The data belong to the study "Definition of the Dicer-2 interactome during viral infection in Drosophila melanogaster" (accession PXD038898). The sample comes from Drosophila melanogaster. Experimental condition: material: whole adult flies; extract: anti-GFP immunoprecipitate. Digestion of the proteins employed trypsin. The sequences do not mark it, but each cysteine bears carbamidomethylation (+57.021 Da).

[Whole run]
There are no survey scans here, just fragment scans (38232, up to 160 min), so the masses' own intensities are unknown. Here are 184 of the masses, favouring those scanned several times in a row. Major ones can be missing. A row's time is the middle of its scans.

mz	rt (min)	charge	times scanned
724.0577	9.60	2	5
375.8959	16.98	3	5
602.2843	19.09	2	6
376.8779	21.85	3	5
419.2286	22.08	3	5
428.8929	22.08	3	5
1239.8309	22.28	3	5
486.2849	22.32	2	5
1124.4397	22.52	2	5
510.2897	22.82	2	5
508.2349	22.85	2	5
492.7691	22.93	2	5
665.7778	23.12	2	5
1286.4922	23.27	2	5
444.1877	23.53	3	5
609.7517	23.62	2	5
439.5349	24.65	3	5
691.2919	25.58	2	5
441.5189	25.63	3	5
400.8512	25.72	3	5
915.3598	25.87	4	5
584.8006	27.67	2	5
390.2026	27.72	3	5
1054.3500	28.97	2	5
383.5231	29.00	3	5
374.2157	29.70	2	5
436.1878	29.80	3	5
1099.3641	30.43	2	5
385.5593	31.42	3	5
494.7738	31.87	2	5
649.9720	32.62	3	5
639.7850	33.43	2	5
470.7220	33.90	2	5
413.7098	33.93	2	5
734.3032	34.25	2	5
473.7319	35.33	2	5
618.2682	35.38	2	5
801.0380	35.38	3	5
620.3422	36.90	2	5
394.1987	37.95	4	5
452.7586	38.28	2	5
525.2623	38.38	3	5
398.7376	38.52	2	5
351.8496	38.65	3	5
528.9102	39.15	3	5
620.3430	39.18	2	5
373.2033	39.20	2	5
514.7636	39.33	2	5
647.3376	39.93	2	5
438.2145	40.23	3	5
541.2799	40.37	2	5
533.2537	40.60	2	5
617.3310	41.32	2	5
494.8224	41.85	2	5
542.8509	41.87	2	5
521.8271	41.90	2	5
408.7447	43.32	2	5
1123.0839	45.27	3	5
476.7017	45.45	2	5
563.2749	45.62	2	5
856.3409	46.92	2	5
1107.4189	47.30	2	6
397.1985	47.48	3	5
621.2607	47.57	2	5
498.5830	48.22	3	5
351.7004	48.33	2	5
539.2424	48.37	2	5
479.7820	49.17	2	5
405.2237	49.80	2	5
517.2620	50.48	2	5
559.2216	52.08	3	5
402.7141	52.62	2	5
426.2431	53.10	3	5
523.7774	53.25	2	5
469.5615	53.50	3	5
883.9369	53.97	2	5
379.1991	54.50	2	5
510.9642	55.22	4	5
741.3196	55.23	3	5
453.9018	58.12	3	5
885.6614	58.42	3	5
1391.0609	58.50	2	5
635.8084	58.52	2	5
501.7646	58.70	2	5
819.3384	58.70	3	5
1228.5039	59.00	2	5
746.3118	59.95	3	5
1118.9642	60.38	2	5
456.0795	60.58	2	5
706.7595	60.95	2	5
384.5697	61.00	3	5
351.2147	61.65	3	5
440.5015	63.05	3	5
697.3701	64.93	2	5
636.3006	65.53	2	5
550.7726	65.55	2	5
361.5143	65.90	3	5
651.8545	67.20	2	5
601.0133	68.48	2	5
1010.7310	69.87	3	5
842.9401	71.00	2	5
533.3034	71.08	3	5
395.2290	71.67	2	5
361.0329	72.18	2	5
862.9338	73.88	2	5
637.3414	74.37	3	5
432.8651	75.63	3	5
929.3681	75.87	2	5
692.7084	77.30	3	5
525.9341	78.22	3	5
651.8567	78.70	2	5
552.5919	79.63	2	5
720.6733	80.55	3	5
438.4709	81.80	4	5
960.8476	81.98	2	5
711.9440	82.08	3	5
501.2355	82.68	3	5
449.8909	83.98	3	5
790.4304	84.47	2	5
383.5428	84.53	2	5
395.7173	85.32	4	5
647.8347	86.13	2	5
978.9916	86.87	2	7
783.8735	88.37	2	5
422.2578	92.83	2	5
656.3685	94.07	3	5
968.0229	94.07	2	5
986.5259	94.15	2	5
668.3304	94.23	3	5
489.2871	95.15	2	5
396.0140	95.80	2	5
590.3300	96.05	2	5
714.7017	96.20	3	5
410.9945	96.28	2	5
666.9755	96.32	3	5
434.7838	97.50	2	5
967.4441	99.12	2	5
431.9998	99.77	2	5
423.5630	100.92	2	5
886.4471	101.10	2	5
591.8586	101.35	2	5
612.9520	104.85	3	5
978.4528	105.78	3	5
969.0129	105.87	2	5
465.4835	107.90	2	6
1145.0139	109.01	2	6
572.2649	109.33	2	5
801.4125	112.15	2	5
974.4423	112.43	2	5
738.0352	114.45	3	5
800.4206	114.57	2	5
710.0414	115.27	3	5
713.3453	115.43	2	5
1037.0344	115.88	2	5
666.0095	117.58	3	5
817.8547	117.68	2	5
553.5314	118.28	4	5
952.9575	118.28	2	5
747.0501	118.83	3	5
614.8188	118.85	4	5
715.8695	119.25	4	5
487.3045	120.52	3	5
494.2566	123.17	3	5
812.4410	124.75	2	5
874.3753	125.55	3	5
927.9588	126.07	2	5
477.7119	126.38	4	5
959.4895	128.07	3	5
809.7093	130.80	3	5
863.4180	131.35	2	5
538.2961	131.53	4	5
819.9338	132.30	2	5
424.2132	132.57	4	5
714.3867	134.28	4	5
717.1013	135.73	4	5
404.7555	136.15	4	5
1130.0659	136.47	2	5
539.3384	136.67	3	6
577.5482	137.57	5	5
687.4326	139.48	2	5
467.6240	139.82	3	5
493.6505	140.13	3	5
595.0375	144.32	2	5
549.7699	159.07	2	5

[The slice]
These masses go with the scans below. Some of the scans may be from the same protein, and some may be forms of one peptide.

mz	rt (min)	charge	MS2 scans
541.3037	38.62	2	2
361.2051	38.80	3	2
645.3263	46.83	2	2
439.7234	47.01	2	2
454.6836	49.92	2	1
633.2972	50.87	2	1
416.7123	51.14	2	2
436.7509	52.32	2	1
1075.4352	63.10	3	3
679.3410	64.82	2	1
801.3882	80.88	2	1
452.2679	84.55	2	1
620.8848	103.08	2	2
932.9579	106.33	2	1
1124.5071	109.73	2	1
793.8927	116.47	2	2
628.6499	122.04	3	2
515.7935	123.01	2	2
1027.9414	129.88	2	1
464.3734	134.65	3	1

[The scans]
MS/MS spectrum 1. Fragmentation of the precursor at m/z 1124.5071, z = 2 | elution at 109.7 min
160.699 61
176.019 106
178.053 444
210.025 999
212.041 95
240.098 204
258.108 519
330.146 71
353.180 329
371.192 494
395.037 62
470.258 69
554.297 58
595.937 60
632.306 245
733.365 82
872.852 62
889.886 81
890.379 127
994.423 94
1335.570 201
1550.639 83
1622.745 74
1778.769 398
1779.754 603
Assignment: EQIVPMTNPNMEMTPMQEK (0.90)
Assignments: y5 632.306, y6 733.365, y11 1335.570, y13 1550.639, y15 1778.769, y15++ 889.886, b2 258.108, b3 371.192, b4 470.258, b2-H2O 240.098, b3-H2O 353.180, internal PMT 330.146, y15++ iso1 890.379

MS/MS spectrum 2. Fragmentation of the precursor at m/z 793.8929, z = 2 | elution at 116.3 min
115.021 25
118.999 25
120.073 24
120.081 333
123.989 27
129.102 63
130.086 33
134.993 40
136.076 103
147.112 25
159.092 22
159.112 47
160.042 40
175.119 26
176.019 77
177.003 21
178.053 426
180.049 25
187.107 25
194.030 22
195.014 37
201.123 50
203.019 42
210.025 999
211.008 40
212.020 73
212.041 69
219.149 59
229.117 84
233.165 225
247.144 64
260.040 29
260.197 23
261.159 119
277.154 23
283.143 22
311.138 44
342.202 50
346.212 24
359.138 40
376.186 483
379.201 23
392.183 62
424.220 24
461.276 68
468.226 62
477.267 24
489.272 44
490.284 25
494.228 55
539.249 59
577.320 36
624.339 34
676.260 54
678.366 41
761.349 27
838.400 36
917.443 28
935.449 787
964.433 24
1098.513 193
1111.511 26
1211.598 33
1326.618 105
Assignment: FLDLYPCTSTELK (0.99)
Assignments: y1 147.112, y2 260.197, y4 490.284, y5 577.320, y6 678.366, y7 838.400, y8 935.449, y8++ 468.226, y9 1098.513, y10 1211.598, y11 1326.618, b2 261.159, b3 376.186, b4 489.272, y1-H2O 129.102, y1-NH3 130.086, y8-H2O 917.443, a2 233.165, a4 461.276, internal LD-CO 201.123, internal LD 229.117, internal LY 277.154, internal LDL 342.202, internal PCT 359.138, internal DLY 392.183, internal PCTSTE 676.260, Imm-F 120.081, Imm-Y 136.076

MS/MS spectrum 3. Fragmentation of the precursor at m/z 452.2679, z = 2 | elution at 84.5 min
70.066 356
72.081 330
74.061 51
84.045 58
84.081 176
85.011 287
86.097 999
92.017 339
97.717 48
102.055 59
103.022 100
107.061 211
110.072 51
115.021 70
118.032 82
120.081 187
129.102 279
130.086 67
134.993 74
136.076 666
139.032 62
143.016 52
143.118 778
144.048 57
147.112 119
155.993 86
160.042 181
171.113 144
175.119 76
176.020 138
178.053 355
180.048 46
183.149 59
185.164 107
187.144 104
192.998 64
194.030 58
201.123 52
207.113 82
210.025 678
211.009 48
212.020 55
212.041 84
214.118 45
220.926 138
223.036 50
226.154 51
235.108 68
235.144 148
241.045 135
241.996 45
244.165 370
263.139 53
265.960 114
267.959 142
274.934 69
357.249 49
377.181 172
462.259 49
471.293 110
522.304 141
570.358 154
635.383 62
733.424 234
Assignment: GLYVNLPK (0.99)
Assignments: y1 147.112, y2 244.165, y3 357.249, y4 471.293, y5 570.358, y6 733.424, b2 171.113, y1-H2O 129.102, y1-NH3 130.086, y2-H2O 226.154, a2 143.118, internal VN 214.118, internal YV-CO 235.144, internal YV 263.139, internal YVN 377.181, Imm-P 70.066, Imm-V 72.081, Imm-K-NH3 84.081, Imm-L/I 86.097, Imm-Y 136.076

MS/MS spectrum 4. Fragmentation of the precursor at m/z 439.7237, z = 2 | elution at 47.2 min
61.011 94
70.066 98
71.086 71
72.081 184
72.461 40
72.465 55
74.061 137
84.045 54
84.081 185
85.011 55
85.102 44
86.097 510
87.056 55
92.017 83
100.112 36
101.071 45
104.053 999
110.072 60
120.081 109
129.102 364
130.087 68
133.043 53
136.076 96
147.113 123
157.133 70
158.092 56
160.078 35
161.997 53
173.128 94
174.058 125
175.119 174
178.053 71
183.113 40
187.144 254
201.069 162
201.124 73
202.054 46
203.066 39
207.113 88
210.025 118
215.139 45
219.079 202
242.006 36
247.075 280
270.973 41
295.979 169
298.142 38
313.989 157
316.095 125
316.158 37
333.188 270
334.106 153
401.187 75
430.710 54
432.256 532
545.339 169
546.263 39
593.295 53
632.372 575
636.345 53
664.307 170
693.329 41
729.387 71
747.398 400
Assignment: MDSLVASR (0.99)
Assignments: y1 175.119, y3 333.188, y4 432.256, y5 545.339, y6 632.372, y7 747.398, b2 247.075, b3 334.106, b5 546.263, y1-NH3 158.092, y3-NH3 316.158, y7-H2O 729.387, b3-H2O 316.095, a2 219.079, internal SL-CO 173.128, internal SL-H2O 183.113, internal SL 201.124, internal DS 203.066, Imm-V 72.081, Imm-L/I 86.097, Imm-M 104.053

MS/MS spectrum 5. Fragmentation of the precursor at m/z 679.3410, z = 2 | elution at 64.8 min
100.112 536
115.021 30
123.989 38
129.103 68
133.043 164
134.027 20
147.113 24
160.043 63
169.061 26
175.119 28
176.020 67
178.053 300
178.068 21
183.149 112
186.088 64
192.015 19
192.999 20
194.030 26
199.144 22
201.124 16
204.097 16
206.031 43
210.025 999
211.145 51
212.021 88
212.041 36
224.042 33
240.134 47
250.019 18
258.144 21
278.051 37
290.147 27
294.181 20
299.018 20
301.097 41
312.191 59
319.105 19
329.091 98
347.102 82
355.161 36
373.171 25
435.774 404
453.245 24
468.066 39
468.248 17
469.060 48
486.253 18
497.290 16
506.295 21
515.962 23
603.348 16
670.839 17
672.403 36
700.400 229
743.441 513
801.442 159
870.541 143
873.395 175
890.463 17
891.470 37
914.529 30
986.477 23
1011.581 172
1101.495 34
Assignment: EGCPITPGANLTK (0.99)
Assignments: y1 147.113, y6 603.348, y7 700.400, y8 801.442, y9 914.529, y10 1011.581, y10++ 506.295, b3 347.102, y1-H2O 129.103, y10-H2O++ 497.290, b2-H2O 169.061, b3-H2O 329.091, a3 319.105, Imm-C(cam) 133.043

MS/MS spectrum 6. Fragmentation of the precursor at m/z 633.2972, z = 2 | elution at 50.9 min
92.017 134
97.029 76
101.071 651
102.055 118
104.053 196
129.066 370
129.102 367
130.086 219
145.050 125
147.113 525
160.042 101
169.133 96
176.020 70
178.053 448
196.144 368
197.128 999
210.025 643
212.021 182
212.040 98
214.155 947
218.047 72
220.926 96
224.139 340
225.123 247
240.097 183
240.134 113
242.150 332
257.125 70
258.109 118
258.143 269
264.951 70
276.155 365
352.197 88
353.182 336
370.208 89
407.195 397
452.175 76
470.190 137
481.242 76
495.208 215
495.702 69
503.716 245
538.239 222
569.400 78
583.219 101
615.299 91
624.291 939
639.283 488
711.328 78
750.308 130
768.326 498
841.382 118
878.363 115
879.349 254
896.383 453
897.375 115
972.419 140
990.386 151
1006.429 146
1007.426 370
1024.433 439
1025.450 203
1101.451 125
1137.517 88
Assignment: QIQQETMMEK (0.99)
Assignments: y1 147.113, y2 276.155, y3 407.195, y4 538.239, y5 639.283, y6 768.326, y7 896.383, y8 1024.433, y9 1137.517, b2 242.150, b3 370.208, y1-H2O 129.102, y1-NH3 130.086, y2-H2O 258.143, y6-H2O 750.308, y7-NH3 879.349, y8-H2O 1006.429, y8-H2O++ 503.716, b2-H2O 224.139, b2-NH3 225.123, b3-H2O 352.197, b3-NH3 353.182, b4-NH3 481.242, b6-NH3 711.328, b7-H2O 841.382, b8-H2O 972.419, a1 101.071, a2 214.155, precursor-H2O++ 624.291, internal QE-H2O 240.097, internal QQ 257.125, internal QE 258.109, Imm-E 102.055, Imm-M 104.053

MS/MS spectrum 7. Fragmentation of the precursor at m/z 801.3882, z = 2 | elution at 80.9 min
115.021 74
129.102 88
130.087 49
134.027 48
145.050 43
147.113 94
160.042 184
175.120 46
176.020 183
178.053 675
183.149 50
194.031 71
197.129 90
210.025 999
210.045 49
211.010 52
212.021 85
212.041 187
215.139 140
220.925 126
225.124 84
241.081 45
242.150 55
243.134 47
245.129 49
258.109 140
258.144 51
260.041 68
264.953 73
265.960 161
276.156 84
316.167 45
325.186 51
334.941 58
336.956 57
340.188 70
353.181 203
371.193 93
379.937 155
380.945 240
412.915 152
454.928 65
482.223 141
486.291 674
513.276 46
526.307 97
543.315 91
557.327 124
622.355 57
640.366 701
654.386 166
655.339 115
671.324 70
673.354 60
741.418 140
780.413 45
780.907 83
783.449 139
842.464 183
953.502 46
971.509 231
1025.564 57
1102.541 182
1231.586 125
Assignment: ELQEMETTPPEGIK (0.99)
Assignments: y1 147.113, y5 543.315, y6 640.366, y7 741.418, y8 842.464, y9 971.509, y10 1102.541, y11 1231.586, b2 243.134, b3 371.193, y1-H2O 129.102, y1-NH3 130.087, y6-H2O 622.355, y9-H2O 953.502, y12-H2O++ 671.324, b2-H2O 225.124, b3-H2O 353.181, b4-H2O 482.223, a2 215.139

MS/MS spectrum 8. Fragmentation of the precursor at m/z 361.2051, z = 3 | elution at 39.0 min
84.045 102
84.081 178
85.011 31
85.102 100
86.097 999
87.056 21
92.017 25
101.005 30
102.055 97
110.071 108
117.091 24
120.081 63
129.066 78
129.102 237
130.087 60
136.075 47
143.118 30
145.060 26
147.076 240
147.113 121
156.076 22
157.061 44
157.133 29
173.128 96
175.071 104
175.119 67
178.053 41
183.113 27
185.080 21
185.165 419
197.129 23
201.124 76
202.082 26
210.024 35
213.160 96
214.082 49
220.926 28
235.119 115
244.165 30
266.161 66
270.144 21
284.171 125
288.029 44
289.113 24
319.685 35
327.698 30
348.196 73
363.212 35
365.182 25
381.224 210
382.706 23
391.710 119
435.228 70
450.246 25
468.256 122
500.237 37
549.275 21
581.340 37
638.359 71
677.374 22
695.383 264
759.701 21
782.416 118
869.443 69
Assignment: VLSSGGLSPHK (0.99)
Assignments: y1 147.113, y2 284.171, y3 381.224, y4 468.256, y5 581.340, y6 638.359, y6++ 319.685, y7 695.383, y7++ 348.196, y8 782.416, y8++ 391.710, y9 869.443, y9++ 435.228, b2 213.160, y1-H2O 129.102, y1-NH3 130.087, y2-H2O 266.161, y3-H2O 363.212, y4-H2O 450.246, y7-H2O 677.374, y8-H2O++ 382.706, a2 185.165, internal SG 145.060, internal SS-CO 147.076, internal SS-H2O 157.061, internal LS-CO 173.128, internal SS 175.071, internal LS-H2O 183.113, internal LS 201.124, internal SGG 202.082, internal PH 235.119, internal SSGG 289.113, Imm-K-NH3 84.081, Imm-L/I 86.097, Imm-H 110.071

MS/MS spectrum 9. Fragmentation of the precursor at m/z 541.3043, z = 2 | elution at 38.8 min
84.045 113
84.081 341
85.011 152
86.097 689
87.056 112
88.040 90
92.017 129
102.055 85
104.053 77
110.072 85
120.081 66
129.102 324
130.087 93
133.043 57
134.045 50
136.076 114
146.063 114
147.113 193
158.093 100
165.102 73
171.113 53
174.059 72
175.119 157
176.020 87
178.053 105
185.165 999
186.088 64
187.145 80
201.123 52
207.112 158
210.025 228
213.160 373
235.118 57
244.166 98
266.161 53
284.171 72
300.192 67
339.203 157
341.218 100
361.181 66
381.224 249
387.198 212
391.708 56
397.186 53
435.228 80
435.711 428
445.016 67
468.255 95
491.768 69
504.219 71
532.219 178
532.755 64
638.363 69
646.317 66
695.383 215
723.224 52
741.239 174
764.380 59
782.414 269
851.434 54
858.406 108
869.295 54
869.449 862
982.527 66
The same neutral mass as scan 8, at another charge and at about the same time. Shared peaks include that scan's y3, y4, y6, y7, y8, y8++, y9 and y9++.
Assignment: VLSSGGLSPHK (0.99)
Assignments: y1 147.113, y2 284.171, y3 381.224, y4 468.255, y6 638.363, y7 695.383, y8 782.414, y8++ 391.708, y9 869.449, y9++ 435.228, y10 982.527, y10++ 491.768, b2 213.160, b3 300.192, y1-H2O 129.102, y1-NH3 130.087, y2-H2O 266.161, y9-H2O 851.434, a2 185.165, internal GL 171.113, internal LS 201.123, internal PH 235.118, Imm-K-NH3 84.081, Imm-L/I 86.097, Imm-H 110.072

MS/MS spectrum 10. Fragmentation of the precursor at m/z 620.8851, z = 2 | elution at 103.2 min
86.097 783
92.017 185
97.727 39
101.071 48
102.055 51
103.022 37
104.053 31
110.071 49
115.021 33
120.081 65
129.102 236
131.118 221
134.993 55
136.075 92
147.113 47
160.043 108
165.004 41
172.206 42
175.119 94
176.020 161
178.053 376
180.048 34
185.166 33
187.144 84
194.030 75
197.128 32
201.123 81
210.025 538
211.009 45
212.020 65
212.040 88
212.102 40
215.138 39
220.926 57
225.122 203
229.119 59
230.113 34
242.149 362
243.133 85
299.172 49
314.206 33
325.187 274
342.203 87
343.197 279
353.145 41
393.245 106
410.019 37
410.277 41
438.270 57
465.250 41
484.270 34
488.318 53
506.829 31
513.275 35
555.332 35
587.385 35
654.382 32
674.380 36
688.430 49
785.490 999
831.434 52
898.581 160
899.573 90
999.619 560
Assignment: LQTLPTVTLVR (0.99)
Assignments: y1 175.119, y4 488.318, y5 587.385, y6 688.430, y7 785.490, y7++ 393.245, y9 999.619, b2 242.149, b3 343.197, b6 654.382, y10-H2O++ 555.332, b2-NH3 225.122, b3-H2O 325.187, b4-H2O 438.270, internal TL-CO 187.144, internal TL-H2O 197.128, internal TV 201.123, internal QT-H2O 212.102, internal TL 215.138, internal QT 230.113, internal VTL 314.206, Imm-L/I 86.097, Imm-Q 101.071

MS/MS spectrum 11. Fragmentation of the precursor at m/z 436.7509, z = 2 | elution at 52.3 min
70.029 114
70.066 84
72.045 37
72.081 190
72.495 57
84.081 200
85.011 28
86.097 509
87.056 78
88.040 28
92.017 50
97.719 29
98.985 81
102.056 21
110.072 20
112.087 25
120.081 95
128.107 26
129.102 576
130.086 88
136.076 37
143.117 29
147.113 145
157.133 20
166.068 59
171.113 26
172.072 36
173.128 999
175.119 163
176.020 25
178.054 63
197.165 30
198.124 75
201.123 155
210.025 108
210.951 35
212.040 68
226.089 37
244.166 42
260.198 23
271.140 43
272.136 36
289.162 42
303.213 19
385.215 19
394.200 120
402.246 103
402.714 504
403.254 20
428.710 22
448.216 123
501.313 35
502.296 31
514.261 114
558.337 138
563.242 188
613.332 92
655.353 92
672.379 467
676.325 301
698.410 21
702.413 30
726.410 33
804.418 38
Assignment: SINGVLNR (0.99)
Assignments: y1 175.119, y2 289.162, y3 402.246, y4 501.313, y5 558.337, y6 672.379, b2 201.123, y2-NH3 272.136, y3-NH3 385.215, y6-NH3 655.353, a2 173.128, internal NG 172.072, internal NGV 271.140, Imm-V 72.081, Imm-L/I 86.097, Imm-N 87.056, Imm-R-NH3 112.087

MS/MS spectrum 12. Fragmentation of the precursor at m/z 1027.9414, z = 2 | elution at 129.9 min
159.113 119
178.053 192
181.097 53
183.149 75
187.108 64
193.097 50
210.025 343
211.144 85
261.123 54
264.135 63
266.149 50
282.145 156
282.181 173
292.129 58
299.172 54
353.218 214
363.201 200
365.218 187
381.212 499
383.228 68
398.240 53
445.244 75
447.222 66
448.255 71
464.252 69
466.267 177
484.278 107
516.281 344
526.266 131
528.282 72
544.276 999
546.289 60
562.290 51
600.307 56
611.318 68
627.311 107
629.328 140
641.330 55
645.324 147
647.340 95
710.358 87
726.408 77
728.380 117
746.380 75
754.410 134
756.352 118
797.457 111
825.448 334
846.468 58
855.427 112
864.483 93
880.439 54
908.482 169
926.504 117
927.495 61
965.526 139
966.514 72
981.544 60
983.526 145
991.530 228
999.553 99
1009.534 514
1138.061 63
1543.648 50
Assignment: GYYQDDDDNIVFEDFAK selected as M+1 (0.55)
Assignments: y3 365.218, y6 756.352, y7 855.427, a2 193.097

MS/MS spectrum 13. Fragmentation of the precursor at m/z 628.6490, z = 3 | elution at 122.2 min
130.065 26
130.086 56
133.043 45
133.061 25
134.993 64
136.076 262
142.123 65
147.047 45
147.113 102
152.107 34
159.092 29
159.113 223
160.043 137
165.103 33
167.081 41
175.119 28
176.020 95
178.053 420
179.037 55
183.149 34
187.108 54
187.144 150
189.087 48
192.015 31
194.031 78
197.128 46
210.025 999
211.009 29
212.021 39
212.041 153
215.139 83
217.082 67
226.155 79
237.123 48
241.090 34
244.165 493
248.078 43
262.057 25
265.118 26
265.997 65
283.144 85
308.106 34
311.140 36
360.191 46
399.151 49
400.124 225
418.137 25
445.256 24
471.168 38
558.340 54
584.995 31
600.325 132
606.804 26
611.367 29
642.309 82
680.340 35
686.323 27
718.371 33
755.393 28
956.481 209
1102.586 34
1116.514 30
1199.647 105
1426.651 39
Assignment: LTYFCPPLHLPEGDPK (0.99)
Assignments: y1 147.113, y2 244.165, y6 642.309, y7 755.393, y10 1102.586, y11 1199.647, y11++ 600.325, y12++ 680.340, b2 215.139, y1-NH3 130.086, y2-H2O 226.155, b2-H2O 197.128, b3-H2O 360.191, a2 187.144, internal PEGD 399.151, internal PPLH 445.256, internal YFC 471.168, internal PPLHL 558.340, Imm-C(cam) 133.043, Imm-Y 136.076

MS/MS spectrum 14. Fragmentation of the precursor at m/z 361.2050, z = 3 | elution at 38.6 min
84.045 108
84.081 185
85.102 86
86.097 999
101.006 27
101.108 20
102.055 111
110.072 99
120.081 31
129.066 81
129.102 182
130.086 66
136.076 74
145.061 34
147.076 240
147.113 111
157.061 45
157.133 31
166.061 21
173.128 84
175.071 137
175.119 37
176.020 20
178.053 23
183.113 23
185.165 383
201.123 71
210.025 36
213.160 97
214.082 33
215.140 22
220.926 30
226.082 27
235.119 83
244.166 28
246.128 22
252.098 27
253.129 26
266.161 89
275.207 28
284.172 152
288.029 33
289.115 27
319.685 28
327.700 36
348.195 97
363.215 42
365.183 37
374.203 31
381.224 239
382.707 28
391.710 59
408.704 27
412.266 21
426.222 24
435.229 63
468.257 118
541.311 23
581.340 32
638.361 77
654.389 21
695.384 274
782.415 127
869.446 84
Same precursor as scan 8 and at about the same time. Shared peaks include that scan's y6, y6++, y7, y7++, y8, y8++, y9 and y9++.
Assignment: VLSSGGLSPHK (0.99)
Assignments: y1 147.113, y2 284.172, y3 381.224, y4 468.257, y5 581.340, y6 638.361, y6++ 319.685, y7 695.384, y7++ 348.195, y8 782.415, y8++ 391.710, y9 869.446, y9++ 435.229, b2 213.160, y1-H2O 129.102, y1-NH3 130.086, y2-H2O 266.161, y3-H2O 363.215, y8-H2O++ 382.707, y9-H2O++ 426.222, a2 185.165, internal SG 145.061, internal SS-CO 147.076, internal SS-H2O 157.061, internal LS-CO 173.128, internal SS 175.071, internal LS-H2O 183.113, internal LS 201.123, internal PH 235.119, internal SSGG 289.115, Imm-K-NH3 84.081, Imm-L/I 86.097, Imm-K 101.108, Imm-H 110.072

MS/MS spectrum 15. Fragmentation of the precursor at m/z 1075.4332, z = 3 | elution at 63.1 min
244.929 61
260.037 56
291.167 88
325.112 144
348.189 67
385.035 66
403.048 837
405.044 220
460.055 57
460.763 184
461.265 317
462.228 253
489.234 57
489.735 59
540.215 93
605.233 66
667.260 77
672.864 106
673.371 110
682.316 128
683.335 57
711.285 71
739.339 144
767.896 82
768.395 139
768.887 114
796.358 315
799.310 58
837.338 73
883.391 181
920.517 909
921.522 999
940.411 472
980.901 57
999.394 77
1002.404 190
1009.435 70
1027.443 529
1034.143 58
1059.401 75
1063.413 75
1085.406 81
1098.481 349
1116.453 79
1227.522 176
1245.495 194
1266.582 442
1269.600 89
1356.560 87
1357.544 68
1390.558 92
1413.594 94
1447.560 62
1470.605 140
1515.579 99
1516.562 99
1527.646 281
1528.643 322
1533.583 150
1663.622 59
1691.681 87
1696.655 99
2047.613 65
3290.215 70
Assignment: not identified
Seems to contain ions of: GGSGGSHGGGSGFGGESGGSYGGGEEASGSGGGYGGGSGK (3+, m/z 1075.10): y3 291.167, y4 348.189, y6 462.228, b7 540.215, y8 682.316, b10 711.285, y9 739.339, y10 796.358, y11 883.391, y12 940.411, b13 1002.404, y13 1027.443, y14 1098.481, b15 1116.453, y15 1227.522, b16 1245.495, y16 1356.560, y17 1413.594, y18 1470.605, b21 1696.655

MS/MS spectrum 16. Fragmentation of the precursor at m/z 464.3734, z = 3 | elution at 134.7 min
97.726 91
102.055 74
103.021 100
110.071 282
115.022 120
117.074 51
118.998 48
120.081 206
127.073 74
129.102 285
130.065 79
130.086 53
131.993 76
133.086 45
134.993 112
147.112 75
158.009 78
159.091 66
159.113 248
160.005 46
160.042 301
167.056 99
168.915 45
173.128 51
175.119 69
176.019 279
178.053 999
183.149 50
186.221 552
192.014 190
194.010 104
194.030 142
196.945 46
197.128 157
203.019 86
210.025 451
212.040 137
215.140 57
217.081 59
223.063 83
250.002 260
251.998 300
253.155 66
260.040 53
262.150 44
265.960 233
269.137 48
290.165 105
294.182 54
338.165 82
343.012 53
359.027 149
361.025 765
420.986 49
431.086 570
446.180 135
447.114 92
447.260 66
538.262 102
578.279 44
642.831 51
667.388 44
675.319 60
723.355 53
Assignment: no reliable match

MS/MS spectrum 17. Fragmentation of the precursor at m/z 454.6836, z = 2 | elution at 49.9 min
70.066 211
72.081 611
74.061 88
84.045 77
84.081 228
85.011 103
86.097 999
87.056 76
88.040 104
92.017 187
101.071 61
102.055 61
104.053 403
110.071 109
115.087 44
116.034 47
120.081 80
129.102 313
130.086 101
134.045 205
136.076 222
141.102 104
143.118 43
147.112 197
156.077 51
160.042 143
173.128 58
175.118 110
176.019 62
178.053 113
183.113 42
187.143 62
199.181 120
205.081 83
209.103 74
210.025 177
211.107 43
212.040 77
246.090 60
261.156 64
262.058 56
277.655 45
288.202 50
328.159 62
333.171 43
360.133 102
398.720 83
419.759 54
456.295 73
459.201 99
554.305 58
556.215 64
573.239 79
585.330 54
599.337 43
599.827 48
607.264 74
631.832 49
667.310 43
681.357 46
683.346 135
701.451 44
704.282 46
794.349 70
Assignment: MNNVNMAD (0.99)
Assignments: y1 134.045, y2 205.081, b2 246.090, b3 360.133, b4 459.201, b5 573.239, b6 704.282, y1-H2O 116.034, b5-NH3 556.215, internal NNV 328.159, Imm-V 72.081, Imm-N 87.056, Imm-D 88.040, Imm-M 104.053

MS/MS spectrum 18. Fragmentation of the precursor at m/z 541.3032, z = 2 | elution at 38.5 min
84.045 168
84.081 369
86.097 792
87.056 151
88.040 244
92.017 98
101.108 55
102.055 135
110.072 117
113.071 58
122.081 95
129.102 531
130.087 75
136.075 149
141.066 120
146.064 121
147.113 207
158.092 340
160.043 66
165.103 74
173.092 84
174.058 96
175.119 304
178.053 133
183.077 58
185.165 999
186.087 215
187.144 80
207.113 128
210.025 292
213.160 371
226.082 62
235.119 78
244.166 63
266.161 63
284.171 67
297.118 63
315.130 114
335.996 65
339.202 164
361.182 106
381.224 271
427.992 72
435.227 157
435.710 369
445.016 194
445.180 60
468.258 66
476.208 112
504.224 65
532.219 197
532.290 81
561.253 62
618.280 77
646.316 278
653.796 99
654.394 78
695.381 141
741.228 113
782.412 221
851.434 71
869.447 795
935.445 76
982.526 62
Same neutral mass as scan 14, at another charge and at about the same time. Recurring here: scan 14's y1, y2, y3, y4, y7, y8, y9 and y9++.
Assignment: VLSSGGLSPHK (0.99)
Assignments: y1 147.113, y2 284.171, y3 381.224, y4 468.258, y7 695.381, y8 782.412, y9 869.447, y9++ 435.227, y10 982.526, b2 213.160, y1-H2O 129.102, y1-NH3 130.087, y2-H2O 266.161, y9-H2O 851.434, a2 185.165, Imm-K-NH3 84.081, Imm-L/I 86.097, Imm-K 101.108, Imm-H 110.072
Probably co-isolated: NAEANADCKGLDADR (3+, m/z 540.57): y1 175.119, b2 186.087, b3 315.130, y3 361.182, y4 476.208, y6 646.316

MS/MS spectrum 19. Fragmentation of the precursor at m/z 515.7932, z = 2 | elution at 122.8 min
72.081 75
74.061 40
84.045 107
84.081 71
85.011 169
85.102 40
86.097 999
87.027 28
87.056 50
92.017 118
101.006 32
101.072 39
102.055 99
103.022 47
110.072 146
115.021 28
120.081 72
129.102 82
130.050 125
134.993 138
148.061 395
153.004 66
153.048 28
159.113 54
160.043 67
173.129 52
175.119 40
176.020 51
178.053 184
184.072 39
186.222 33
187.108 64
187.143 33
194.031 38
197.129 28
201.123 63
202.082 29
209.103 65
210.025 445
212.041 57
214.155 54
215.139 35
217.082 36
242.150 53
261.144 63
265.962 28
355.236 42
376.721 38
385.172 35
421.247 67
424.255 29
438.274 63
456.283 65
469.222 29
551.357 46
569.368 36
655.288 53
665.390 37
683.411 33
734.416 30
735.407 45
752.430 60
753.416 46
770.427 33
Assignment: QLLTLNSLE (0.99)
Assignments: y1 148.061, y2 261.144, b2 242.150, b3 355.236, b4 456.283, b5 569.368, b6 683.411, y1-H2O 130.050, b4-H2O 438.274, b5-H2O 551.357, b7-H2O 752.430, b7-NH3 753.416, a1 101.072, a2 214.155, internal SL-CO 173.129, internal NS-H2O 184.072, internal LT-CO 187.143, internal LT-H2O 197.129, internal SL 201.123, internal NS 202.082, internal LT 215.139, Imm-T 74.061, Imm-E-H2O 84.045, Imm-L/I 86.097, Imm-N 87.056, Imm-E 102.055

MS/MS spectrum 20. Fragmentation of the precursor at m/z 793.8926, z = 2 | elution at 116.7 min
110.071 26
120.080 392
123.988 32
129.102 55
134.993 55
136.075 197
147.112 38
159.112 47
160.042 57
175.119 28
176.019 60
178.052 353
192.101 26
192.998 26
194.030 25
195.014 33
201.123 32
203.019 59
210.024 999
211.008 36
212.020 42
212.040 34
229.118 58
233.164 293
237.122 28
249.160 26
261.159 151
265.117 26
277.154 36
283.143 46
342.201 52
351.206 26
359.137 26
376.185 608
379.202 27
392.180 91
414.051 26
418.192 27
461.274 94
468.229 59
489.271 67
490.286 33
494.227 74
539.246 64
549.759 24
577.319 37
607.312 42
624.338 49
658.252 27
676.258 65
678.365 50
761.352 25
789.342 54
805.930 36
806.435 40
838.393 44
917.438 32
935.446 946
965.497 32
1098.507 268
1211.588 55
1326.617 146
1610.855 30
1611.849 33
The same precursor as scan 2 and at about the same time. Recurring here: scan 2's y5, y6, y7, y8, y8++, y9, y10 and y11.
Assignment: FLDLYPCTSTELK (0.99)
Assignments: y1 147.112, y4 490.286, y5 577.319, y6 678.365, y7 838.393, y8 935.446, y8++ 468.229, y9 1098.507, y9++ 549.759, y10 1211.588, y11 1326.617, b2 261.159, b3 376.185, b4 489.271, y1-H2O 129.102, y8-H2O 917.438, a2 233.164, a4 461.274, internal LD-CO 201.123, internal LD 229.118, internal LY-CO 249.160, internal LY 277.154, internal LDL 342.201, internal PCT 359.137, internal DLY 392.180, internal PCTSTE 676.258, Imm-F 120.080, Imm-Y 136.075

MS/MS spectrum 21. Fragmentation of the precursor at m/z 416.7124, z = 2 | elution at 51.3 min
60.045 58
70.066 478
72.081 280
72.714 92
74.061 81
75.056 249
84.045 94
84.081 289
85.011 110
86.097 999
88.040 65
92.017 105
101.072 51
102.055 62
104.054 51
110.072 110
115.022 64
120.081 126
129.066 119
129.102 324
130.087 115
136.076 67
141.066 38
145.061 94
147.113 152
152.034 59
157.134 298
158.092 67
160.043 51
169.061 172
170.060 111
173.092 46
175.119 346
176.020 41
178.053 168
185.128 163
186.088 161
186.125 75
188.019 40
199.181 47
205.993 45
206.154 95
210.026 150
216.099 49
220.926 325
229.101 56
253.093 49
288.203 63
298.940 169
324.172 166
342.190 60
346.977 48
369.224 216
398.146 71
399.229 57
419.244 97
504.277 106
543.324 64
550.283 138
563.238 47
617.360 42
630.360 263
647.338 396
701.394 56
Assignment: GQPMLMR (0.55)
Assignments: y1 175.119, y3 419.244, y4 550.283, y5 647.338, y5++ 324.172, b2 186.088, b2-NH3 169.061, a2 158.092, Imm-P 70.066, Imm-Q-NH3 84.045, Imm-L/I 86.097, Imm-Q 101.072, Imm-M 104.054

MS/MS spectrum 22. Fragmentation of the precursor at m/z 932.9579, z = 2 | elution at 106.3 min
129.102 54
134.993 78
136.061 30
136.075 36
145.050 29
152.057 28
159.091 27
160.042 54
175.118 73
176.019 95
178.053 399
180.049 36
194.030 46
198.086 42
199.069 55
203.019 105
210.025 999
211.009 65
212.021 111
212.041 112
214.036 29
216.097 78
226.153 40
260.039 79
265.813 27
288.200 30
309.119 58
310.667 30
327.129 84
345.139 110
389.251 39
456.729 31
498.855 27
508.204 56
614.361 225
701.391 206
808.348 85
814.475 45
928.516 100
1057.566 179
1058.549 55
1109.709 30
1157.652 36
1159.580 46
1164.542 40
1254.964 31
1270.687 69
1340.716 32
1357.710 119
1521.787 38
Assignment: (+42.01)-SSQYSNVENLSPQTIR (0.99)
Assignments: y1 175.118, y2 288.200, y3 389.251, y5 614.361, y6 701.391, y7 814.475, y8 928.516, y9 1057.566, y11 1270.687, y12 1357.710, b3 345.139, b4 508.204, b7 808.348, b2-H2O 199.069, b3-H2O 327.129, Imm-Y 136.075

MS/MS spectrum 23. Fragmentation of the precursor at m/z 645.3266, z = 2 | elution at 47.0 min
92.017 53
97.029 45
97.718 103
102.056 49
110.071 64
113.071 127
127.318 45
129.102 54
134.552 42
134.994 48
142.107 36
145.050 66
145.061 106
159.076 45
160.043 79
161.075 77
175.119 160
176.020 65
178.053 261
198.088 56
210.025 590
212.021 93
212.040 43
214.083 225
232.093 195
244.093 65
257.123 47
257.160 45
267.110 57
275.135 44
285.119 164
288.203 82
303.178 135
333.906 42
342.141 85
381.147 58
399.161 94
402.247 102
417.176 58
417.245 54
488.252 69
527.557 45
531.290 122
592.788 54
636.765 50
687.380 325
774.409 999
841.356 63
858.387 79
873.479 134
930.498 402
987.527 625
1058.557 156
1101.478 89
Assignment: SGSAGGVSGVEVQR (0.99)
Assignments: y1 175.119, y2 303.178, y3 402.247, y4 531.290, y6 687.380, y7 774.409, y8 873.479, y9 930.498, y10 987.527, y11 1058.557, b2 145.061, b3 232.093, b6 417.176, b3-H2O 214.083, b4-H2O 285.119, b5-H2O 342.141, b6-H2O 399.161, internal SA 159.076, Imm-E 102.056

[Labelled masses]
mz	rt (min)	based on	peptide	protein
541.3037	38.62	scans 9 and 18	VLSSGGLSPHK	su(f)
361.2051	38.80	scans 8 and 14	VLSSGGLSPHK	su(f)
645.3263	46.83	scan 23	SGSAGGVSGVEVQR	MED1
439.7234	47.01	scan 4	MDSLVASR	PPO2 (or a close relative)
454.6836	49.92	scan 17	MNNVNMAD	Arr2
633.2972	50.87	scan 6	QIQQETMMEK	MED1
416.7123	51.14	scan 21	GQPMLMR (uncertain)	PPO2, if the peptide is right
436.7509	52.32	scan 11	SINGVLNR	su(f)
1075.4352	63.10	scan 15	unassigned	-
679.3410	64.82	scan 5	EGCPITPGANLTK	Arr2
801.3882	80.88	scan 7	ELQEMETTPPEGIK	CG8188
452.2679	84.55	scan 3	GLYVNLPK	MED1
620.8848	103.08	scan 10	LQTLPTVTLVR	MED1
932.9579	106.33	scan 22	(+42.01)-SSQYSNVENLSPQTIR	CG8188
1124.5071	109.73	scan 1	EQIVPMTNPNMEMTPMQEK	Arr2
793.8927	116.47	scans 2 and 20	FLDLYPCTSTELK	su(f)
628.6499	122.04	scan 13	LTYFCPPLHLPEGDPK	MED1
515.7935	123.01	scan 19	QLLTLNSLE	AP-2sigma
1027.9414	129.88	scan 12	GYYQDDDDNIVFEDFAK selected as M+1 (uncertain)	Arr2, if the peptide is right
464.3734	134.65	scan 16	unassigned	-

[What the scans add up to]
- Scans 1, 5 and 17: 3 peptides of Phosrestin-1 (Arr2, P19107). These scans cover residues 83-101, 258-270 and 394-401 of its 401 residues. Scan 12 may belong here too.
- Scans 2, 8, 9, 11, 14, 18 and 20: 3 peptides of Protein suppressor of forked (su(f), P25991). These scans cover residues 364-371, 503-513 and 565-577 of its 765 residues.
- Scans 3, 6, 10, 13 and 23: 5 peptides of Mediator of RNA polymerase II transcription subunit 1 (MED1, Q9VP05). These scans cover residues 26-35, 235-250, 282-292, 373-380 and 677-690 of its 1475 residues.
- Scans 7 and 22: 2 peptides of Ubiquitin-conjugating enzyme E2 S (CG8188, Q9VX25). These scans cover residues 2-17 and 22-35 of its 209 residues.